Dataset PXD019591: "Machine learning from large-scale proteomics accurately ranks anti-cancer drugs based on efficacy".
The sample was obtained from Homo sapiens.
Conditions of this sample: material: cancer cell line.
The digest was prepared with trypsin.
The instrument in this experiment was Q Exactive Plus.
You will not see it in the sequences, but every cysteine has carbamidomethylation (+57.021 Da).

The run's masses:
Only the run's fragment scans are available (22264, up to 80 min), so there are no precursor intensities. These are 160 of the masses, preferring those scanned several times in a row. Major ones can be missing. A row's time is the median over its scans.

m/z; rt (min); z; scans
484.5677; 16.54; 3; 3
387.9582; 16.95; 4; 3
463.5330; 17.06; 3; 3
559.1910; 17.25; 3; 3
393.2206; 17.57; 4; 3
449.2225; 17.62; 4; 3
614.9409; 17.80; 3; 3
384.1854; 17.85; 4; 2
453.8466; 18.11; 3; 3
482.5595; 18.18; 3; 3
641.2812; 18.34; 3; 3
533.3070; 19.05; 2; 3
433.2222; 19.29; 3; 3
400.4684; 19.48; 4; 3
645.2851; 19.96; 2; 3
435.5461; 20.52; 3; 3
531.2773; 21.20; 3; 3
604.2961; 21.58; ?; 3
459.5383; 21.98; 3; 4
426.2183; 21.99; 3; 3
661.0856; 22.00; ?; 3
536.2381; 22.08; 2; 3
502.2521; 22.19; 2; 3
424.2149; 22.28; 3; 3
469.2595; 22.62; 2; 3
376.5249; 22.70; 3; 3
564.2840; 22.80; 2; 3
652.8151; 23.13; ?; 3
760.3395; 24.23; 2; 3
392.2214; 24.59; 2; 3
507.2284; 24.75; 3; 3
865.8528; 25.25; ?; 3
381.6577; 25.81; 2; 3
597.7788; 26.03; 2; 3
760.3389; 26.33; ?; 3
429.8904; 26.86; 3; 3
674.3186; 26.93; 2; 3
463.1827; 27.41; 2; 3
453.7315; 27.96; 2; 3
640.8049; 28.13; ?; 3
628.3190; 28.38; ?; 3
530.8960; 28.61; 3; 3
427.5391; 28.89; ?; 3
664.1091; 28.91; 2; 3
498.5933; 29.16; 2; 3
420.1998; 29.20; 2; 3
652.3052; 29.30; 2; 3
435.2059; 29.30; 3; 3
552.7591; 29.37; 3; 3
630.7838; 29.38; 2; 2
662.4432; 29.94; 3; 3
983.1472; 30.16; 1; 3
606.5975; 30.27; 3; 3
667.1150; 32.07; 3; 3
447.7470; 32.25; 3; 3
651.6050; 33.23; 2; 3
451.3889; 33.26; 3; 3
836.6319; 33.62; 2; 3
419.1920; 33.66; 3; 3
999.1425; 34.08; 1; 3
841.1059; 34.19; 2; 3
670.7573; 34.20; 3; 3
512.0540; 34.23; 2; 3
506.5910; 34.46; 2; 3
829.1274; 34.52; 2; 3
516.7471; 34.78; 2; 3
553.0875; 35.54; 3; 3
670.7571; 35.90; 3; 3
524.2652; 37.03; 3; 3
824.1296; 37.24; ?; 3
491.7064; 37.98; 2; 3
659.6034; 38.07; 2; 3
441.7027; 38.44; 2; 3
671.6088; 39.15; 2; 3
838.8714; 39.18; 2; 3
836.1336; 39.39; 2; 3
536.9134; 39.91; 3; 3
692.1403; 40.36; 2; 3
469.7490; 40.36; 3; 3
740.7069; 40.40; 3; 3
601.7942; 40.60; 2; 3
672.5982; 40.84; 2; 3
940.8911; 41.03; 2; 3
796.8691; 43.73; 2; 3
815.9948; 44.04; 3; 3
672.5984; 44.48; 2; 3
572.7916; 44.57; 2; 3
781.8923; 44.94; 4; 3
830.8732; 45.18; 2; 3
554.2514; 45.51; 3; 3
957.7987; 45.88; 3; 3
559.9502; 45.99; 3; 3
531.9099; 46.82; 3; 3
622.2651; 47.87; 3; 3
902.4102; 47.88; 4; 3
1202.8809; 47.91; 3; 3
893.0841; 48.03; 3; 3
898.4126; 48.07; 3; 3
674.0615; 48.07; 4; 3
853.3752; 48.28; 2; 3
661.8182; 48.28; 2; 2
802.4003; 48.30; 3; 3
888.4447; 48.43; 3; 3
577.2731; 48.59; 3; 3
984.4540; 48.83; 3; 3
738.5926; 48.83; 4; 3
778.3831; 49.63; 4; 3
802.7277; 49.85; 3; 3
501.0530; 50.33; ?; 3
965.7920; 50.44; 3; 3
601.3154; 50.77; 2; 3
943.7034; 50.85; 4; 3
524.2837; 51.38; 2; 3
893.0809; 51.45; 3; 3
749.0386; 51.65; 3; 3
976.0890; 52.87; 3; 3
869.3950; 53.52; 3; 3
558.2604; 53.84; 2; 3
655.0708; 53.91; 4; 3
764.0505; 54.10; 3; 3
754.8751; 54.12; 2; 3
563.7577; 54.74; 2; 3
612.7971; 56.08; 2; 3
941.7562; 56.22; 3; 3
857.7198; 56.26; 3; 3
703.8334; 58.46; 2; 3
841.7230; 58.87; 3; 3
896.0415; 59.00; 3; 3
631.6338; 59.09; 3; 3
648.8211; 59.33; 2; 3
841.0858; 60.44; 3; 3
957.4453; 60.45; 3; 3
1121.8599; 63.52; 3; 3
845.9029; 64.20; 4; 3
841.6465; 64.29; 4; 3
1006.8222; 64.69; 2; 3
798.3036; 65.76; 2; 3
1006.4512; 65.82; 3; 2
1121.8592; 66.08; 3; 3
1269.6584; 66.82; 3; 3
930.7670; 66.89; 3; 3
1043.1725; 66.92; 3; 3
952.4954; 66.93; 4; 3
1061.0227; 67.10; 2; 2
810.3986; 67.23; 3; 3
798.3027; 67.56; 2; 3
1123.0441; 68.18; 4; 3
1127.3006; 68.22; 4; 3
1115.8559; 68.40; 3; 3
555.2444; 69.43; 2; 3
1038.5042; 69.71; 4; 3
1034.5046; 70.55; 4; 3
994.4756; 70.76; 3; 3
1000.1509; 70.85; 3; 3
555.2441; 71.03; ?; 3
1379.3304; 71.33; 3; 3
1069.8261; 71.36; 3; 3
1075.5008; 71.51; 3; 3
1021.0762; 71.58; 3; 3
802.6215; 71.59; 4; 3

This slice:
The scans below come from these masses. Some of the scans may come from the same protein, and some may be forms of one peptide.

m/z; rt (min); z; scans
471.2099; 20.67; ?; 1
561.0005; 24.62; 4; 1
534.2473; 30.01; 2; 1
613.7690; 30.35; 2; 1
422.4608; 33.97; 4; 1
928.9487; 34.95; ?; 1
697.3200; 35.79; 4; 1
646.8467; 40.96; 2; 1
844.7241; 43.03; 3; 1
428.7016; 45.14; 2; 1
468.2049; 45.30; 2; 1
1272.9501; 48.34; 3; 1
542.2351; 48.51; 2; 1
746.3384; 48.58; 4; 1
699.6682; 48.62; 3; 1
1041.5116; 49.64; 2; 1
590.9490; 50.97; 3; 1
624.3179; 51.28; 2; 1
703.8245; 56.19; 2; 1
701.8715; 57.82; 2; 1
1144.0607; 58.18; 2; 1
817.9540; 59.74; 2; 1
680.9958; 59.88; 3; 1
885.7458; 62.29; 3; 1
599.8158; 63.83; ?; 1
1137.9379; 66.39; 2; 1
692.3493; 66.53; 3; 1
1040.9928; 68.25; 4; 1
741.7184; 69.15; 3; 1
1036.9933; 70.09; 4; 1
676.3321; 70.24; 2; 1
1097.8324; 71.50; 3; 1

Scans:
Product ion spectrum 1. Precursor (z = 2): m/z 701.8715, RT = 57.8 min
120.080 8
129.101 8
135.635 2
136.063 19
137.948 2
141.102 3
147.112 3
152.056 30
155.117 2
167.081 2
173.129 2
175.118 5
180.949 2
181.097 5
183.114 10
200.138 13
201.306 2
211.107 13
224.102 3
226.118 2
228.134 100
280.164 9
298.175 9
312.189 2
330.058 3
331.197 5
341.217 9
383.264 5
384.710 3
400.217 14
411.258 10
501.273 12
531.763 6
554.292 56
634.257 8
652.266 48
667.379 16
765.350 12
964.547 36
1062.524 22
Fragment matches: 147.112 y1 +K, 331.197 y3 +PS, 652.266 y6 +PGS[+79.9663], 765.350 y7 +L, 1062.524 y10 +PTV, 531.763 y10 2+, 228.134 b2 +IN, 341.217 b3 +L, 129.101 y1-H2O, 400.217 y4-H3PO4, 554.292 y6-H3PO4, 634.257 y6-H2O, 667.379 y7-H3PO4, 964.547 y10-H3PO4, 211.107 b2-NH3, 200.138 a2, 280.164 int. PTV-H2O, 298.175 int. PTV, 312.189 int. LPT, 411.258 int. LPTV
First choice: INLPTVLPGS[+79.9663]PSK, 98%
From: Thymidine kinase, cytosolic (TK1, P04183)

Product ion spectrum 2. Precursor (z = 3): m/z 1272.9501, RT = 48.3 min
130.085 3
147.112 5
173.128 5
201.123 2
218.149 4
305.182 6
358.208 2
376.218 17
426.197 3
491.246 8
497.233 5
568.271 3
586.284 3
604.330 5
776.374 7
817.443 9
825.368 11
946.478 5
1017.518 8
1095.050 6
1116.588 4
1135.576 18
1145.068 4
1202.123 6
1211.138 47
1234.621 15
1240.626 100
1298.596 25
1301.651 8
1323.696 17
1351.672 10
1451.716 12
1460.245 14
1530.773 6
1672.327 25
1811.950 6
Fragment matches: 147.112 y1 +K, 218.149 y2 +A, 305.182 y3 +S, 376.218 y4 +A, 491.246 y5 +D, 604.330 y6 +L, 817.443 y9 +GGV, 946.478 y10 +E, 1017.518 y11 +A, 1116.588 y12 +V, 1530.773 y16, 1811.950 y19 +PAI, 1211.138 y25 2+, 201.123 b2 +SL, 586.284 b7, 825.368 b16 2+, 130.085 y1-NH3, 358.208 y4-H2O, 1202.123 y25-H2O 2+, 1323.696 y27-H3PO4 2+, 1460.245 y30-H3PO4 2+, 426.197 b5-H2O, 497.233 b6-H2O, 568.271 b7-H2O, 1298.596 b14-H3PO4, 776.374 b16-H3PO4 2+, 1095.050 b23-H3PO4 2+, 1351.672 b28-H3PO4 2+, 1451.716 b30-H3PO4 2+, 1672.327 b35-H3PO4 2+, 173.128 a2
First choice: SLDGAAAVDSADRS[+79.9663]PRPTSAPAITQGQVAEGGVLDASAK, 95%
From: Protein 4.1 (EPB41, P11171)

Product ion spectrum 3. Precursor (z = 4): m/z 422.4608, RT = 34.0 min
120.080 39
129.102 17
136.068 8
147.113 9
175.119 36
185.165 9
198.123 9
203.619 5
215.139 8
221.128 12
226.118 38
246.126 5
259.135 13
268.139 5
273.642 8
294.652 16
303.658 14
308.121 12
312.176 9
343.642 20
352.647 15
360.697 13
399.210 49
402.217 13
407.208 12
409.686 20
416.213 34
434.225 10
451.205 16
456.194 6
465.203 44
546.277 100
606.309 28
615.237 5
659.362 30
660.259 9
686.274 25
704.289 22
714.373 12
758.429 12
Fragment matches: 175.119 y1 +R, 312.176 y2 +H, 399.210 y3 +S, 546.277 y4 +F, 273.642 y4 2+, 659.362 y5 +L, 758.429 y6 +V, 704.289 b6, 352.647 b6 2+, 465.203 b8 2+ +PQ, 434.225 b4-H3PO4, 615.237 b5-H2O, 268.139 b5-H3PO4 2+, 308.121 b5-H2O 2+, 606.309 b6-H3PO4, 686.274 b6-H2O, 303.658 b6-H3PO4 2+, 343.642 b6-H2O 2+, 416.213 b8-H3PO4 2+, 456.194 b8-H2O 2+, 198.123 int. PQ-CO, 226.118 int. PQ, 120.080 immonium F
First choice: RAS[+79.9663]HTAPQVLFSHR, 95%
From: Actin-related protein 2/3 complex subunit 2 (ARPC2, O15144)

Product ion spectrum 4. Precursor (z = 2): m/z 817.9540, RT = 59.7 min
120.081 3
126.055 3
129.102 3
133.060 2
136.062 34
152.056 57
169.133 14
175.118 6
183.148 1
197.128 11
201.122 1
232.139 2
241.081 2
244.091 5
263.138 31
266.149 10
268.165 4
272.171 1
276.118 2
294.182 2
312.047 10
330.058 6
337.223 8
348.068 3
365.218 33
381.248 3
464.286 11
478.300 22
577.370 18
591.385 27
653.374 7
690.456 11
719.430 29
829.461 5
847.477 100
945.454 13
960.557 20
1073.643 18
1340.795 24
Fragment matches: 175.118 y1 +R, 232.139 y2 +G, 945.454 y9, 197.128 b2 +VP, 294.182 b3 +P, 365.218 b4 +A, 464.286 b5 +V, 577.370 b6 +I, 690.456 b7 +I, 653.374 y7-H3PO4, 847.477 y9-H3PO4, 960.557 y10-H3PO4, 1073.643 y11-H3PO4, 1340.795 y14-H3PO4, 719.430 y15-H3PO4 2+, 169.133 a2, 337.223 a4, 266.149 int. PPA, 268.165 int. PAV, 381.248 int. PAVI, 478.300 int. PPAVI, 591.385 int. PPAVII
First choice: VPPAVIIPPAAPLS[+79.9663]GR, 99%
From: Serine/threonine-protein kinase WNK1 (WNK1, Q9H4A3)

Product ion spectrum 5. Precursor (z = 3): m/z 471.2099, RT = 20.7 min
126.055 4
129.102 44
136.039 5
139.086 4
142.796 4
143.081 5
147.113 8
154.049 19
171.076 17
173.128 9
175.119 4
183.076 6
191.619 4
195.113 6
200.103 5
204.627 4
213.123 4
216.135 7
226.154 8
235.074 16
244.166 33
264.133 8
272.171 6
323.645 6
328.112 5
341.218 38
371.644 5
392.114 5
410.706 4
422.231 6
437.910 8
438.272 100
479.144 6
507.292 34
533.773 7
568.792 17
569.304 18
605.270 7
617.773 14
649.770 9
Fragment matches: 147.113 y1 +K, 244.166 y2 +P, 341.218 y3 +P, 438.272 y4 +P, 605.270 y5 +S[+79.9663], 410.706 y7 2+ +SK, 649.770 y11 2+, 129.102 y1-H2O, 226.154 y2-H2O, 507.292 y5-H3PO4, 617.773 y11-CH4SO 2+, 173.128 a2, 195.113 int. PP, 216.135 int. SK, 235.074 int. SM[+15.9949], 392.114 int. M[+15.9949]ED, 479.144 int. SM[+15.9949]ED
First choice: LSM[+15.9949]EDSKS[+79.9663]PPPK, 98%
From: Regulation of nuclear pre-mRNA domain-containing protein 1B (RPRD1B, Q9NQG5)

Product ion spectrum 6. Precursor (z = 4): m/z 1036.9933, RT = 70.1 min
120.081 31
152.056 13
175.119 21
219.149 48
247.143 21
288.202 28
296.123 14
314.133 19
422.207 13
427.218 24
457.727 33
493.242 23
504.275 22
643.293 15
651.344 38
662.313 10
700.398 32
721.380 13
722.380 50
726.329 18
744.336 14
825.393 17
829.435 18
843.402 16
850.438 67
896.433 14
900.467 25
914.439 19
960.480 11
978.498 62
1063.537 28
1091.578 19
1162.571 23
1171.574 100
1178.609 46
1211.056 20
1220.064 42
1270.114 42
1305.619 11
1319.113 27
Fragment matches: 175.119 y1 +R, 288.202 y2 +L, 504.275 y4 +SE, 651.344 y5 +F, 722.380 y6 +A, 850.438 y7 +Q, 978.498 y8 +Q, 1091.578 y9 +L, 1178.609 y10 +S, 643.293 y17 3+, 247.143 b2 +VF, 960.480 y8-H2O, 843.402 y15-H2O 2+, 1171.574 y22-H3PO4 2+, 1319.113 y24-H2O 2+, 219.149 a2, 296.123 int. PSE-H2O, 314.133 int. PSE, 427.218 int. PSEI, 120.081 immonium F
First choice: VFPSEITDTVAASTAQSPGMNLSHSAS[+79.9663]SLSLQQAFSELR, 25% / VFPSEITDTVAASTAQSPGMNLSHS[+79.9663]ASSLSLQQAFSELR, 20% / VFPSEITDTVAASTAQSPGMNLS[+79.9663]HSASSLSLQQAFSELR, 20% / VFPSEITDTVAASTAQSPGMNLSHSASS[+79.9663]LSLQQAFSELR, 15%
From: Serine/threonine-protein kinase WNK1 (WNK1, Q9H4A3), if the peptide is right

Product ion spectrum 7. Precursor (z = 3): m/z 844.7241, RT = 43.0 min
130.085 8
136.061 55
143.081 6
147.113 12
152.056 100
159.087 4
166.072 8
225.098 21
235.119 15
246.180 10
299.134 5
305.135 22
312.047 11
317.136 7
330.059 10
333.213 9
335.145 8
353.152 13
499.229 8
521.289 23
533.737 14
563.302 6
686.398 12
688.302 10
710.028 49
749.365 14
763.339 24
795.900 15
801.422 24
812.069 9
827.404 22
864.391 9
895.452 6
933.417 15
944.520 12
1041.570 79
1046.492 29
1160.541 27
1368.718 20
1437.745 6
Fragment matches: 147.113 y1 +K, 246.180 y2 +V, 944.520 y9, 1041.570 y10 +P, 521.289 y10 2+, 1368.718 y13 +PTE, 225.098 b2 +HS, 353.152 b3 +Q, 763.339 b7, 499.229 b9 2+ +PH, 130.085 y1-NH3, 1437.745 y14-H3PO4, 335.145 b3-H2O, 533.737 b10-H3PO4 2+, 812.069 precursor-H3PO4 3+
First choice: HSQPSPEPHS[+79.9663]PTEPPAWGSSIVK, 90%
From: DENN domain-containing protein 4C (DENND4C, Q5VZ89)

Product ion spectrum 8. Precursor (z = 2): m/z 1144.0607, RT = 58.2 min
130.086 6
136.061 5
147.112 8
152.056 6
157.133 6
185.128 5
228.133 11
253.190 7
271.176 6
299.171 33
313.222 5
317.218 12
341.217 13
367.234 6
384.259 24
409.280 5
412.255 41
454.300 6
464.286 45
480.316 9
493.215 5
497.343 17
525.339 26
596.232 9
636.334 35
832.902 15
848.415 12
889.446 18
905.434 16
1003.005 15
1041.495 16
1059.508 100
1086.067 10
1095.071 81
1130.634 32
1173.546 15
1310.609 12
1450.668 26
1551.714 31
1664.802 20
Fragment matches: no ion series assigned
First choice: none found

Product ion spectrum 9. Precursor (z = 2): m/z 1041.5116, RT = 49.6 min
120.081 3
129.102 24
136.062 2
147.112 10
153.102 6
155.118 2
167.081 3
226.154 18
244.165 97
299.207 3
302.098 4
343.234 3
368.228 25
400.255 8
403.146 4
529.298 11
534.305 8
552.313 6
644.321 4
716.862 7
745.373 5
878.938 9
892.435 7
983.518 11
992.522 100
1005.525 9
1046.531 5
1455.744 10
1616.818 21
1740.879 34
Fragment matches: 147.112 y1 +K, 244.165 y2 +P, 343.234 y3 +V, 400.255 y4 +G, 529.298 y5 +E, 644.321 y6 +D, 745.373 y7 +T, 892.435 y8 +F, 1005.525 y9 +L, 716.862 y14 2+, 1616.818 y16 +PS, 299.207 b3 +KVA, 129.102 y1-H2O, 226.154 y2-H2O, 878.938 y18-H3PO4 2+, 368.228 b4-H3PO4, 552.313 b6-H3PO4, 1455.744 b15-H3PO4, 1740.879 b18-H3PO4, 992.522 precursor-H3PO4 2+, 302.098 int. DEG, 403.146 int. TDEG, 120.081 immonium F
First choice: KVAS[+79.9663]PSPSGSVLFTDEGVPK, 95%
From: Isoform 2 of NADH dehydrogenase [ubiquinone] flavoprotein 3, mitochondrial (NDUFV3, P56181-2)

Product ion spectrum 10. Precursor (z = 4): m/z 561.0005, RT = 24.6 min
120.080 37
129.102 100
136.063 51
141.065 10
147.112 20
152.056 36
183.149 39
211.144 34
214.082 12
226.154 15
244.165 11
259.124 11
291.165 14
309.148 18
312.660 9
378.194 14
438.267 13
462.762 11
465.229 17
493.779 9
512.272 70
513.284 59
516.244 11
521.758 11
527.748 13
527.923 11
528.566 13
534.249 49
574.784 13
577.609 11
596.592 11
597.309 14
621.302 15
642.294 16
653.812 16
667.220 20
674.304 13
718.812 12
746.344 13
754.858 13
Fragment matches: 147.112 y1 +K, 291.165 y3 +GS, 378.194 y4 +S, 465.229 y5 +S, 226.154 b2 +KP, 597.309 b11 2+, 754.858 b14 2+ +EEG, 129.102 y1-H2O, 534.249 y6-H3PO4, 746.344 b14-NH3 2+, 120.080 immonium F
First choice: KPLTTSGFHHSEEGTS[+79.9663]SSGSK, 75% / KPLTTSGFHHSEEGTSS[+79.9663]SGSK, 10%
From: Centrosomal protein of 170 kDa (CEP170, Q5SW79), if the peptide is right

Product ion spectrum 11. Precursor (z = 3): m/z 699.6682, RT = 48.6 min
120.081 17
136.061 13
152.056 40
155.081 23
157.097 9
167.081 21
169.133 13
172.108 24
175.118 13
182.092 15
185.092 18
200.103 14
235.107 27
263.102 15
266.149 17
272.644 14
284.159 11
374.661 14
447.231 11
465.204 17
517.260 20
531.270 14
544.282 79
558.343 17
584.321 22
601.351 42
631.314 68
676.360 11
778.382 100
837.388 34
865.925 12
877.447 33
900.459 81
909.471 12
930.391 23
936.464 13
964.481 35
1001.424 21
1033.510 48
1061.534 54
Fragment matches: 175.118 y1 +R, 447.231 y4 +TGN, 544.282 y5 +P, 272.644 y5 2+, 631.314 y6 +S, 778.382 y7 +F, 877.447 y8 +V, 964.481 y9 +S, 1061.534 y10 +P, 531.270 y10 2+, 200.103 b2 +QA, 900.459 y17-H3PO4 2+, 182.092 b2-H2O, 172.108 a2, 157.097 int. PS-CO, 167.081 int. PS-H2O, 185.092 int. PS, 235.107 int. FS, 266.149 int. PSV-H2O, 284.159 int. PSV, 120.081 immonium F
First choice: QAPFRS[+79.9663]PTAPSVFSPTGNR, 85% / QAPFRSPT[+79.9663]APSVFSPTGNR, 15%
From: Negative elongation factor A (NELFA, Q9H3P2)

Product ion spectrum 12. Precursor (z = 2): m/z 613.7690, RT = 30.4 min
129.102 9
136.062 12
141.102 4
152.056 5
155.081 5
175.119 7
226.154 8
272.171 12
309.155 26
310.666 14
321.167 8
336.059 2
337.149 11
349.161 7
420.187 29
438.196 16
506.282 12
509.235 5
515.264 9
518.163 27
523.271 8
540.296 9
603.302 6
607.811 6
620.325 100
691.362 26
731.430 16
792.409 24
Fragment matches: 175.119 y1 +R, 272.171 y2 +P, 523.271 y5 +GGH, 620.325 y6 +P, 310.666 y6 2+, 691.362 y7 +A, 792.409 y8 +T, 336.059 b3 +[-17.0265]-QGS[+79.9663], 603.302 y6-NH3, 337.149 b4-H3PO4, 438.196 b5-H3PO4, 518.163 b5-H2O, 509.235 b6-H3PO4, 155.081 int. PG, 349.161 int. PGGH
First choice: [-17.0265]-QGS[+79.9663]VTAPGGHPR, 99%
From: Protein PRRC2A (PRRC2A, P48634)

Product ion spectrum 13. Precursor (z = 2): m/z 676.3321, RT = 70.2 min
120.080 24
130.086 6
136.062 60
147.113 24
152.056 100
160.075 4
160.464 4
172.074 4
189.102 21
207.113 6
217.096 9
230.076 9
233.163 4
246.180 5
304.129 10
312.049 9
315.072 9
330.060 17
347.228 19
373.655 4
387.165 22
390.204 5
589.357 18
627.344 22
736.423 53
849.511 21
Fragment matches: 147.113 y1 +K, 246.180 y2 +V, 347.228 y3 +T, 589.357 y5 +LE, 736.423 y6 +F, 849.511 y7 +L, 315.072 b2 +S[+79.9663]F, 130.086 y1-NH3, 217.096 b2-H3PO4, 304.129 b3-H3PO4, 627.344 precursor-H3PO4 2+, 390.204 int. FLE, 120.080 immonium F
First choice: S[+79.9663]FSTLFLETVK, 95% / SFS[+79.9663]TLFLETVK, 5%
From: Centromere protein C (CENPC, Q03188)

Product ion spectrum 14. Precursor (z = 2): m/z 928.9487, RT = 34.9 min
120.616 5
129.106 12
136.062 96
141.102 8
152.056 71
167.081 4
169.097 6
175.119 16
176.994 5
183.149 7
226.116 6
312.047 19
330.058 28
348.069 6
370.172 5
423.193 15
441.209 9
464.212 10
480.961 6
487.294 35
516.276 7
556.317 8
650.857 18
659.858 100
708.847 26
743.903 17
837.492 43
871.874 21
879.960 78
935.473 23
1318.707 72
Fragment matches: 175.119 y1 +R, 487.294 y4 +PSK, 935.473 y8, 708.847 y13 2+, 370.172 b5, 441.209 b6 +A, 556.317 y5-H3PO4, 837.492 y8-H3PO4, 1318.707 y13-H3PO4, 659.858 y13-H3PO4 2+, 743.903 y15-H3PO4 2+, 423.193 b6-H2O, 879.960 precursor-H3PO4 2+, 141.102 int. PA-CO, 169.097 int. PA, 226.116 int. APG
First choice: AGGSPAPGPETPAIS[+79.9663]PSKR, 85%
From: Deoxyuridine 5'-triphosphate nucleotidohydrolase, mitochondrial (DUT, P33316)

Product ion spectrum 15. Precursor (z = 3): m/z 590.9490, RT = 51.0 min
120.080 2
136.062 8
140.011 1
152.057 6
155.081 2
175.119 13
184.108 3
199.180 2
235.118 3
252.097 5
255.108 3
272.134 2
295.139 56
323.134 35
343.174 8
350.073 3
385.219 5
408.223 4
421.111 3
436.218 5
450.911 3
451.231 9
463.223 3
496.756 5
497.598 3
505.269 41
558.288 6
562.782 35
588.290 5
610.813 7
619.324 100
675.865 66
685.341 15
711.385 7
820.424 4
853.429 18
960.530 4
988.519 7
Fragment matches: 175.119 y1 +R, 451.231 y3 +FE, 588.290 y4 +H, 685.341 y5 +P, 343.174 y5 2+, 853.429 y7 +PA, 505.269 y8 2+ +R, 562.782 y9 2+ +D, 619.324 y10 2+ +I, 675.865 y11 2+ +L, 711.385 y12 2+ +A, 350.073 b3 +[-17.0265]-QAS[+79.9663], 421.111 b4 +A, 496.756 y8-NH3 2+, 610.813 y10-NH3 2+, 252.097 b3-H3PO4, 323.134 b4-H3PO4, 436.218 b5-H3PO4, 820.424 b8-H3PO4, 988.519 b10-H3PO4, 155.081 a2, 558.288 precursor-H3PO4 3+, 235.118 int. PH, 272.134 int. DR, 385.219 int. IDR, 120.080 immonium F
First choice: [-17.0265]-QAS[+79.9663]ALIDRPAPHFER, 99%
From: Protein 4.1 (EPB41, P11171)

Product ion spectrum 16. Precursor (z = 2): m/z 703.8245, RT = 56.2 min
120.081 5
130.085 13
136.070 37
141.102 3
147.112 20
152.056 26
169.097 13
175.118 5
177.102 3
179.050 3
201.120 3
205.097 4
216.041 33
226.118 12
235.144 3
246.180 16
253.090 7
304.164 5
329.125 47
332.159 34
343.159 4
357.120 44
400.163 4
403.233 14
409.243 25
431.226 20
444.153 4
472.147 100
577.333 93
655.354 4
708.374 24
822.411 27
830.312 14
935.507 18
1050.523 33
Fragment matches: 147.112 y1 +K, 246.180 y2 +V, 409.243 y3 +Y, 577.333 y5 +PA, 708.374 y6 +M, 822.411 y7 +N, 935.507 y8 +L, 1050.523 y9 +D, 357.120 b2 +LY[+79.9663], 472.147 b3 +D, 830.312 b6 +LNM, 130.085 y1-NH3, 329.125 a2, 444.153 a3, 141.102 int. PA-CO, 169.097 int. PA, 332.159 int. PAY, 343.159 int. DLN, 431.226 int. PAYV, 216.041 immonium Y(ph)
First choice: LY[+79.9663]DLNMPAYVK, 99%
From: SH2/SH3 adapter protein NCK1 (NCK1, P16333)

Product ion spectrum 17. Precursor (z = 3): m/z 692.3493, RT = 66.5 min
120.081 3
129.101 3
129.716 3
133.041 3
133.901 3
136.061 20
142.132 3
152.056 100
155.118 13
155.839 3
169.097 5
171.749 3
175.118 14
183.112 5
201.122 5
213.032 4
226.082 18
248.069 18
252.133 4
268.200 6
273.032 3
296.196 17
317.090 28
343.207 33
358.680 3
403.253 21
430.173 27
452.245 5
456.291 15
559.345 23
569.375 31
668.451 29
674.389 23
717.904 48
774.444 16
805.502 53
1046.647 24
Fragment matches: 175.118 y1 +R, 343.207 y3 +PA, 456.291 y4 +L, 569.375 y5 +L, 805.502 y7 +HV, 403.253 y7 2+, 1046.647 y10 +GAL, 559.345 y11 2+ +A, 674.389 y13 2+ +TE, 717.904 y14 2+ +S, 774.444 y15 2+ +L, 248.069 b2 +SC, 317.090 b3-H3PO4, 430.173 b4-H3PO4, 169.097 int. PA, 183.112 int. LS-H2O, 201.122 int. LS, 133.041 immonium C(cam)
First choice: SCS[+79.9663]LLSTEAGALHVLLPAR, 95%
From: Tyrosine-protein kinase JAK3 (JAK3, P52333)

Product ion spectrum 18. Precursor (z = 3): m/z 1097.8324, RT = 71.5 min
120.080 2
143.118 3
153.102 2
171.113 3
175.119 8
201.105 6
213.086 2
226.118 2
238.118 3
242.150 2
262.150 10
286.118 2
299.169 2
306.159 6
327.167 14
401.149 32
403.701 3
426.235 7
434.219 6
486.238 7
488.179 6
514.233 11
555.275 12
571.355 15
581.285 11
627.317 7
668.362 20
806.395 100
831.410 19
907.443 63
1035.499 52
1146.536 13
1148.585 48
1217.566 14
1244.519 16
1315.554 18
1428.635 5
Fragment matches: 175.119 y1 +R, 306.159 y2 +M, 434.219 y3 +Q, 581.285 y4 +F, 806.395 y6 +PQ, 403.701 y6 2+, 907.443 y7 +T, 1035.499 y8 +Q, 1148.585 y9 +L, 831.410 y14 2+, 171.113 b2 +VA, 153.102 b2-H2O, 327.167 b4-H2O, 143.118 a2, 226.118 int. PQ, 242.150 int. LQ, 401.149 int. PMGD, 514.233 int. PMGDI, 627.317 int. PMGDIL, 120.080 immonium F
First choice: VASSSSGNNFLSGSPAS[+79.9663]PMGDILQTPQFQMR, 30% / VASSSSGNNFLSGS[+79.9663]PASPMGDILQTPQFQMR, 30% / VAS[+79.9663]SSSGNNFLSGSPASPMGDILQTPQFQMR, 5% / VASS[+79.9663]SSGNNFLSGSPASPMGDILQTPQFQMR, 5%
From: Nuclear mitotic apparatus protein 1 (NUMA1, Q14980), if the peptide is right

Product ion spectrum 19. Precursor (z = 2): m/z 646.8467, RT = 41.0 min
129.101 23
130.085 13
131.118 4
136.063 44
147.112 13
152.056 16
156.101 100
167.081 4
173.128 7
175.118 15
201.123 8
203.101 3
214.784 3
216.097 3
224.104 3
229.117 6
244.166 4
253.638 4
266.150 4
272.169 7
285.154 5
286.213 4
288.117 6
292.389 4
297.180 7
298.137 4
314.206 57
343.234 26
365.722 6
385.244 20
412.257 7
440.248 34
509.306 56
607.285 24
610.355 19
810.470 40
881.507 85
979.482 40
Fragment matches: no ion series assigned
First choice: unidentified

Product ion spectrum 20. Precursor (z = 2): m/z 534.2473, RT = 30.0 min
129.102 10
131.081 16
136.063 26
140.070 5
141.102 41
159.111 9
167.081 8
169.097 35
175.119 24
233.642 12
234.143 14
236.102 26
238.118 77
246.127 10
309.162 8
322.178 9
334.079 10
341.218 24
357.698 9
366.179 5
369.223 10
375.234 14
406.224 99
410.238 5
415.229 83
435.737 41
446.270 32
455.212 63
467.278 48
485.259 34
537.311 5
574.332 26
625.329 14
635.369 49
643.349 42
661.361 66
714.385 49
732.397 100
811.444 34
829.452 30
Fragment matches: 175.119 y1 +R, 375.234 y3 +SL, 446.270 y4 +A, 574.332 y5 +Q, 661.361 y6 +S, 732.397 y7 +A, 829.452 y8 +P, 415.229 y8 2+, 643.349 y6-H2O, 322.178 y6-H2O 2+, 714.385 y7-H2O, 357.698 y7-H2O 2+, 811.444 y8-H2O, 406.224 y8-H2O 2+, 238.118 b3-H3PO4, 485.259 precursor-H3PO4 2+, 141.102 int. AP-CO, 169.097 int. AP
First choice: S[+79.9663]APASQASLR, 75% / SAPAS[+79.9663]QASLR, 25%
From: Nuclear mitotic apparatus protein 1 (NUMA1, Q14980)

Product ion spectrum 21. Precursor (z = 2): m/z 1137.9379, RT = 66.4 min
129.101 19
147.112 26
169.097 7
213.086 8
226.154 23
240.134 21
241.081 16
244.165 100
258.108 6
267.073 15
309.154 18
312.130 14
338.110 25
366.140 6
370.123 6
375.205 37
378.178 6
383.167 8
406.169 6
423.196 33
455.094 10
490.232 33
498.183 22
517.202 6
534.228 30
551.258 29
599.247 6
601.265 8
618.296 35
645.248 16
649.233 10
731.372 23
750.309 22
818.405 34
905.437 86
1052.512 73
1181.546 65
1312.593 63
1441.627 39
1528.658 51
Fragment matches: 147.112 y1 +K, 244.165 y2 +P, 375.205 y3 +M, 490.232 y4 +D, 618.296 y5 +Q, 731.372 y6 +L, 818.405 y7 +S, 905.437 y8 +S, 1052.512 y9 +F, 1181.546 y10 +E, 1312.593 y11 +M, 1441.627 y12 +E, 1528.658 y13 +S, 267.073 b2 +S[+79.9663]V, 338.110 b3 +A, 129.101 y1-H2O, 226.154 y2-H2O, 601.265 y5-NH3, 169.097 b2-H3PO4, 240.134 b3-H3PO4, 649.233 b6-H3PO4
First choice: S[+79.9663]VAS[+79.9663]NQSEMEFSSLQDMPK, 99%
From: Cell cycle and apoptosis regulator protein 2 (CCAR2, Q8N163)

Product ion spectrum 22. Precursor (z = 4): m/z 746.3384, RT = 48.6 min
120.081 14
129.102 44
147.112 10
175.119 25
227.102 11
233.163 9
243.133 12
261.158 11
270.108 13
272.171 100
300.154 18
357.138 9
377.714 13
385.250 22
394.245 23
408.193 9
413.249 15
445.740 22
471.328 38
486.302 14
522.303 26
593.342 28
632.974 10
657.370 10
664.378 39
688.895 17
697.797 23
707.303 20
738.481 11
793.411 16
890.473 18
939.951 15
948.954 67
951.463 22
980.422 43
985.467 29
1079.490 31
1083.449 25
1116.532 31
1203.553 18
Fragment matches: 175.119 y1 +R, 522.303 y4 +FLS, 593.342 y5 +A, 664.378 y6 +A, 890.473 y8 +PE, 445.740 y8 2+, 707.303 y13 2+, 980.422 b17-H2O 2+, 120.081 immonium F
First choice: KEKPELS[+79.9663]EPSHLNGPS[+79.9663]SDPEAAFLSR, 20% / KEKPELSEPS[+79.9663]HLNGPS[+79.9663]SDPEAAFLSR, 20% / KEKPELS[+79.9663]EPSHLNGPSS[+79.9663]DPEAAFLSR, 15% / KEKPELSEPS[+79.9663]HLNGPSS[+79.9663]DPEAAFLSR, 15%
From: Serine/threonine-protein kinase WNK1 (WNK1, Q9H4A3), if the peptide is right

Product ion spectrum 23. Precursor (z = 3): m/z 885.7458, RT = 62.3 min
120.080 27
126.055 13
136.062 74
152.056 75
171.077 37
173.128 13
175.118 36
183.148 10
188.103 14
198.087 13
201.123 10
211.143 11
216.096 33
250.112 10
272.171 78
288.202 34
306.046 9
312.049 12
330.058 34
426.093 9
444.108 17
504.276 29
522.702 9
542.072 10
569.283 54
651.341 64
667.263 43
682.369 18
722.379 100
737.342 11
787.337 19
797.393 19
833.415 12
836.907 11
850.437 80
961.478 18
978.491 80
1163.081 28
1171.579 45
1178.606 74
Fragment matches: 175.118 y1 +R, 288.202 y2 +L, 504.276 y4 +SE, 651.341 y5 +F, 722.379 y6 +A, 850.437 y7 +Q, 978.491 y8 +Q, 1178.606 y10 +SL, 216.096 b2 +QS, 833.415 y7-NH3, 1171.579 y22-H3PO4 2+, 198.087 b2-H2O, 188.103 a2, 173.128 int. SL-CO, 201.123 int. SL, 120.080 immonium F
First choice: QSPGMNLS[+79.9663]HSASSLSLQQAFSELR, 25% / QSPGMNLSHS[+79.9663]ASSLSLQQAFSELR, 20% / QSPGMNLSHSAS[+79.9663]SLSLQQAFSELR, 20% / QSPGMNLSHSASS[+79.9663]LSLQQAFSELR, 15%
From: Serine/threonine-protein kinase WNK1 (WNK1, Q9H4A3)

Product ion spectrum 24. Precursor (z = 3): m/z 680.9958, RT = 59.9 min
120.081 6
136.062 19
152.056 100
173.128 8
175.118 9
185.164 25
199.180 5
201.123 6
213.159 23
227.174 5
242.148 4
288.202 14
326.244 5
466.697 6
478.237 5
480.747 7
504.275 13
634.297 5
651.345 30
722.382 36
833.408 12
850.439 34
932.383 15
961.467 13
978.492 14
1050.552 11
Fragment matches: 175.118 y1 +R, 288.202 y2 +L, 504.275 y4 +SE, 651.345 y5 +F, 722.382 y6 +A, 850.439 y7 +Q, 978.492 y8 +Q, 201.123 b2 +LS, 833.408 y7-NH3, 961.467 y8-NH3, 480.747 y8-H2O 2+, 478.237 b5-H3PO4, 932.383 b9-H2O, 466.697 b9-H2O 2+, 173.128 a2, 242.148 int. LQ, 120.081 immonium F
First choice: LSHS[+79.9663]ASSLSLQQAFSELR, 40% / LSHSASS[+79.9663]LSLQQAFSELR, 20% / LSHSAS[+79.9663]SLSLQQAFSELR, 20% / LS[+79.9663]HSASSLSLQQAFSELR, 10%
From: Serine/threonine-protein kinase WNK1 (WNK1, Q9H4A3)

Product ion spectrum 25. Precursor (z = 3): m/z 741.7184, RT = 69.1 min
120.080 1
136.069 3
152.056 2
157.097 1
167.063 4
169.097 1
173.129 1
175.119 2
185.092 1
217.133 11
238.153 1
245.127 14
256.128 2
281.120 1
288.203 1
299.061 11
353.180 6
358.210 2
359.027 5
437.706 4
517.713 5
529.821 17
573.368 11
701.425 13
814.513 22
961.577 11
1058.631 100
Fragment matches: 175.119 y1 +R, 288.203 y2 +L, 573.368 y5 +TAL, 701.425 y6 +Q, 814.513 y7 +L, 961.577 y8 +F, 1058.631 y9 +P, 529.821 y9 2+, 120.080 b2-H2O 2+, 517.713 b9-H2O 2+, 217.133 int. PF-CO, 245.127 int. PF, 358.210 int. IPF
First choice: QKSEEPS[+79.9663]VSIPFLQTALLR, 35% / QKSEEPSVS[+79.9663]IPFLQTALLR, 30% / QKS[+79.9663]EEPSVSIPFLQTALLR, 25%
From: Centrosomal protein of 170 kDa (CEP170, Q5SW79)

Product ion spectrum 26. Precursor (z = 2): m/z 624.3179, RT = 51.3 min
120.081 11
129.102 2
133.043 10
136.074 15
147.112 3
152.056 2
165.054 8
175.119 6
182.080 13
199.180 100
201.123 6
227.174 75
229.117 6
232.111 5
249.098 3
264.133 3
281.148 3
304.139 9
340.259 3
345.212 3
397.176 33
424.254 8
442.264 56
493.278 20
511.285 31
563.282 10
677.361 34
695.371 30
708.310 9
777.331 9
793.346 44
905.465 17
Fragment matches: 147.112 y1 +K, 345.212 y3 +PT, 442.264 y4 +P, 793.346 y7 +PSS[+79.9663], 397.176 y7 2+, 227.174 b2 +LL, 340.259 b3 +L, 129.102 y1-H2O, 424.254 y4-H2O, 511.285 y5-H3PO4, 695.371 y7-H3PO4, 199.180 a2, 201.123 int. LD-CO, 229.117 int. LD
First choice: LLLDPSS[+79.9663]PPTK, 95%
From: Ragulator complex protein LAMTOR1 (LAMTOR1, Q6IAA8)

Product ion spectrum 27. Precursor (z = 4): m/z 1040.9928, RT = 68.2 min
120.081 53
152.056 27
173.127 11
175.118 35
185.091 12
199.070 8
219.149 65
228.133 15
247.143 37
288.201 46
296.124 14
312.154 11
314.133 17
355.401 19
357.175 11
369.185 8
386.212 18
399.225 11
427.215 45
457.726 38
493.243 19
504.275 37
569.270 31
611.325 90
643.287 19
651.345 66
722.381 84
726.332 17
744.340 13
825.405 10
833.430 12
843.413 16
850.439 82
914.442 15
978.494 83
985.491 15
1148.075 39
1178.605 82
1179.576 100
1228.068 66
Fragment matches: 175.118 y1 +R, 288.201 y2 +L, 504.275 y4 +SE, 651.345 y5 +F, 722.381 y6 +A, 850.439 y7 +Q, 978.494 y8 +Q, 1178.605 y10 +SL, 247.143 b2 +VF, 1179.576 y22-H3PO4 2+, 219.149 a2, 185.091 int. PS, 228.133 int. NL, 296.124 int. PSE-H2O, 314.133 int. PSE, 427.215 int. PSEI, 643.287 int. PSEITD, 120.081 immonium F
First choice: VFPSEITDTVAASTAQSPGM[+15.9949]NLSHS[+79.9663]ASSLSLQQAFSELR, 20% / VFPSEITDTVAASTAQSPGM[+15.9949]NLS[+79.9663]HSASSLSLQQAFSELR, 20% / VFPSEITDTVAASTAQSPGM[+15.9949]NLSHSAS[+79.9663]SLSLQQAFSELR, 20% / VFPSEITDTVAASTAQSPGM[+15.9949]NLSHSASS[+79.9663]LSLQQAFSELR, 10%
From: Serine/threonine-protein kinase WNK1 (WNK1, Q9H4A3), if the peptide is right

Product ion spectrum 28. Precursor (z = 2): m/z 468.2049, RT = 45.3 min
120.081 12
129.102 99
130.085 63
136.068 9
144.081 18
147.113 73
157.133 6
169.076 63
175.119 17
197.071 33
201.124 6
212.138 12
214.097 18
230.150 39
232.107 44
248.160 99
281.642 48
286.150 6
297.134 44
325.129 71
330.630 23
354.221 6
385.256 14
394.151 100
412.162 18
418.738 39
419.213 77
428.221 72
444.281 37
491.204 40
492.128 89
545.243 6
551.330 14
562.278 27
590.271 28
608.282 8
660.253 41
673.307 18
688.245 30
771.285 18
Fragment matches: no ion series assigned
First choice: no peptide assigned

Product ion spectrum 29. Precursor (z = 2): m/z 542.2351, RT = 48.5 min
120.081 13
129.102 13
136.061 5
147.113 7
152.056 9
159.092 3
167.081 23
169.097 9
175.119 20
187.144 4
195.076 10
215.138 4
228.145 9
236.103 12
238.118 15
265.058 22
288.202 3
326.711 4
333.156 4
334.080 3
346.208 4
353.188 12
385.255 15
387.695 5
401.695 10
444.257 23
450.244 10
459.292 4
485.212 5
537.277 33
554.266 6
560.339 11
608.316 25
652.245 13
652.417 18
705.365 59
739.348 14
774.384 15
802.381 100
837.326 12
Fragment matches: 175.119 y1 +R, 288.202 y2 +L, 385.255 y3 +P, 652.417 y6 +PAV, 326.711 y6 2+, 265.058 b2 +S[+79.9663]P, 802.381 y7-NH3, 401.695 y7-NH3 2+, 167.081 b2-H3PO4, 334.080 b3-H3PO4
First choice: S[+79.9663]PS[+79.9663]PAVPLR, 99%
From: Nuclear factor related to kappa-B-binding protein (NFRKB, Q6P4R8)

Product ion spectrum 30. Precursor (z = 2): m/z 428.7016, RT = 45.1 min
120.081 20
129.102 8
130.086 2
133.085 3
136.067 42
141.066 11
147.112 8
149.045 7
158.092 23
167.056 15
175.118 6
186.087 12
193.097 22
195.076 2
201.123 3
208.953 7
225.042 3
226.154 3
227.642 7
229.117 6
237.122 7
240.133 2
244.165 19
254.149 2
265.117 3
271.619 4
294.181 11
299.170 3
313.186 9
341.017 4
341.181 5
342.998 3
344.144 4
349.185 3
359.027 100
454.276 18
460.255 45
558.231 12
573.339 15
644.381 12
Fragment matches: 147.112 y1 +K, 244.165 y2 +P, 558.231 y4 +FS[+79.9663], 186.087 b2 +NA, 299.170 b3 +I, 129.102 y1-H2O, 130.086 y1-NH3, 226.154 y2-H2O, 313.186 y3-H3PO4, 460.255 y4-H3PO4, 573.339 y5-H3PO4, 158.092 a2, 120.081 immonium F
First choice: NAIFS[+79.9663]PK, 99%
From: DNA endonuclease RBBP8 (RBBP8, Q99708)

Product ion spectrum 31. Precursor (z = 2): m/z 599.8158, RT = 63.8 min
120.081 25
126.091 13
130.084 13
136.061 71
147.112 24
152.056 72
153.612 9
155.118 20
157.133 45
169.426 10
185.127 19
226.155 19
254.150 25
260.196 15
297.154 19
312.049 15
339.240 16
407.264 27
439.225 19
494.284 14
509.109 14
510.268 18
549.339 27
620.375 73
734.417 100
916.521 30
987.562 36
Fragment matches: 147.112 y1 +K, 260.196 y2 +L, 407.264 y3 +F, 549.339 y5 +AA, 620.375 y6 +A, 734.417 y7 +N, 185.127 b2 +LA, 130.084 y1-NH3, 916.521 y9-H3PO4, 987.562 y10-H3PO4, 494.284 y10-H3PO4 2+, 254.150 b3-H3PO4, 157.133 a2, 120.081 immonium F
First choice: LAS[+79.9663]LNAAAFLK, 99%
From: Bromo adjacent homology domain-containing 1 protein (BAHD1, Q8TBE0)

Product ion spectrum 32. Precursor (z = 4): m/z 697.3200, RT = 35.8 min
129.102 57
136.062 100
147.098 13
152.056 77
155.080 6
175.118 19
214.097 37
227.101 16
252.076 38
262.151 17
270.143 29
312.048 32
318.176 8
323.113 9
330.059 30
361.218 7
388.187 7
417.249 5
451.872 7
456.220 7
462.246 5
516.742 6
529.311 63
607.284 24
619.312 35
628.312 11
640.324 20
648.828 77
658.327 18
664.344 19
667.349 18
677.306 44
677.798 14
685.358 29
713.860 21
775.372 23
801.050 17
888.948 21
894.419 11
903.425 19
Fragment matches: 175.118 y1 +R, 262.151 y2 +S, 361.218 y3 +V, 529.311 y5 +PA, 456.220 y8 2+ +KSS[+79.9663], 677.306 y12 2+, 451.872 y12 3+, 685.358 y7-H3PO4, 628.312 y12-H3PO4 2+, 270.143 b3-H2O, 607.284 int. PLDHGS
First choice: SSLPLDHGSPAQENPESEKSS[+79.9663]PAVSR, 70% / SSLPLDHGSPAQENPESEKS[+79.9663]SPAVSR, 15%
From: DENN domain-containing protein 4C (DENND4C, Q5VZ89)

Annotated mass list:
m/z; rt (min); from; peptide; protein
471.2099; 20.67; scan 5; LSM[+15.9949]EDSKS[+79.9663]PPPK; RPRD1B
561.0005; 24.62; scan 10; KPLTTSGFHHSEEGTS[+79.9663]SSGSK (uncertain); CEP170, if the peptide is right
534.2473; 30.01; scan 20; S[+79.9663]APASQASLR (site uncertain); NUMA1
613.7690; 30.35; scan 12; [-17.0265]-QGS[+79.9663]VTAPGGHPR; PRRC2A
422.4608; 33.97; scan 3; RAS[+79.9663]HTAPQVLFSHR; ARPC2
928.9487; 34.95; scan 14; AGGSPAPGPETPAIS[+79.9663]PSKR; DUT
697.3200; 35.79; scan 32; SSLPLDHGSPAQENPESEKSS[+79.9663]PAVSR (site uncertain); DENND4C
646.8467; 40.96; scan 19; unknown; -
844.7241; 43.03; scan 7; HSQPSPEPHS[+79.9663]PTEPPAWGSSIVK; DENND4C
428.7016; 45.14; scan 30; NAIFS[+79.9663]PK; RBBP8
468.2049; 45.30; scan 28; unknown; -
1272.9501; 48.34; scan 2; SLDGAAAVDSADRS[+79.9663]PRPTSAPAITQGQVAEGGVLDASAK; EPB41
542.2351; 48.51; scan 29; S[+79.9663]PS[+79.9663]PAVPLR; NFRKB
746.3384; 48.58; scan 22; KEKPELS[+79.9663]EPSHLNGPS[+79.9663]SDPEAAFLSR (only a guess); WNK1, if the peptide is right
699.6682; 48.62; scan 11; QAPFRS[+79.9663]PTAPSVFSPTGNR (site uncertain); NELFA
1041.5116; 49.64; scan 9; KVAS[+79.9663]PSPSGSVLFTDEGVPK; NDUFV3
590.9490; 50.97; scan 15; [-17.0265]-QAS[+79.9663]ALIDRPAPHFER; EPB41
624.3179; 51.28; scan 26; LLLDPSS[+79.9663]PPTK; LAMTOR1
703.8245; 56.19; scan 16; LY[+79.9663]DLNMPAYVK; NCK1
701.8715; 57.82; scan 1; INLPTVLPGS[+79.9663]PSK; TK1
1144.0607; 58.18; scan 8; unknown; -
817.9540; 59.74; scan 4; VPPAVIIPPAAPLS[+79.9663]GR; WNK1
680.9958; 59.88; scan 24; LSHS[+79.9663]ASSLSLQQAFSELR (site uncertain); WNK1
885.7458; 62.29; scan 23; QSPGMNLS[+79.9663]HSASSLSLQQAFSELR (site uncertain); WNK1
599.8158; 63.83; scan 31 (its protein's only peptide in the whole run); LAS[+79.9663]LNAAAFLK; BAHD1 (rests on one peptide)
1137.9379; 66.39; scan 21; S[+79.9663]VAS[+79.9663]NQSEMEFSSLQDMPK; CCAR2
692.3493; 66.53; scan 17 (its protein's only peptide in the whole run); SCS[+79.9663]LLSTEAGALHVLLPAR; JAK3 (rests on one peptide)
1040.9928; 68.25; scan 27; VFPSEITDTVAASTAQSPGM[+15.9949]NLSHS[+79.9663]ASSLSLQQAFSELR (only a guess); WNK1, if the peptide is right
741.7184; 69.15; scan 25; QKSEEPS[+79.9663]VSIPFLQTALLR (site uncertain); CEP170
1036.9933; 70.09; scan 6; VFPSEITDTVAASTAQSPGMNLSHSAS[+79.9663]SLSLQQAFSELR (only a guess); WNK1, if the peptide is right
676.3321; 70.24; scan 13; S[+79.9663]FSTLFLETVK (site uncertain); CENPC
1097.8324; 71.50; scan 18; VASSSSGNNFLSGSPAS[+79.9663]PMGDILQTPQFQMR (only a guess); NUMA1, if the peptide is right

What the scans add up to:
- Scans 2 and 15: 2 peptides of Protein 4.1 (EPB41, P11171). These scans cover residues 519-533 and 542-580 of its 864 residues.
- Scans 4, 23 and 24: 3 peptides of Serine/threonine-protein kinase WNK1 (WNK1, Q9H4A3). These scans cover residues 1288-1311 and 2108-2123 of its 2382 residues. Scans 6, 22 and 27 may belong here too.
- Scans 7 and 32: 2 peptides of DENN domain-containing protein 4C (DENND4C, Q5VZ89). These scans cover residues 964-986 and 1277-1302 of its 1909 residues.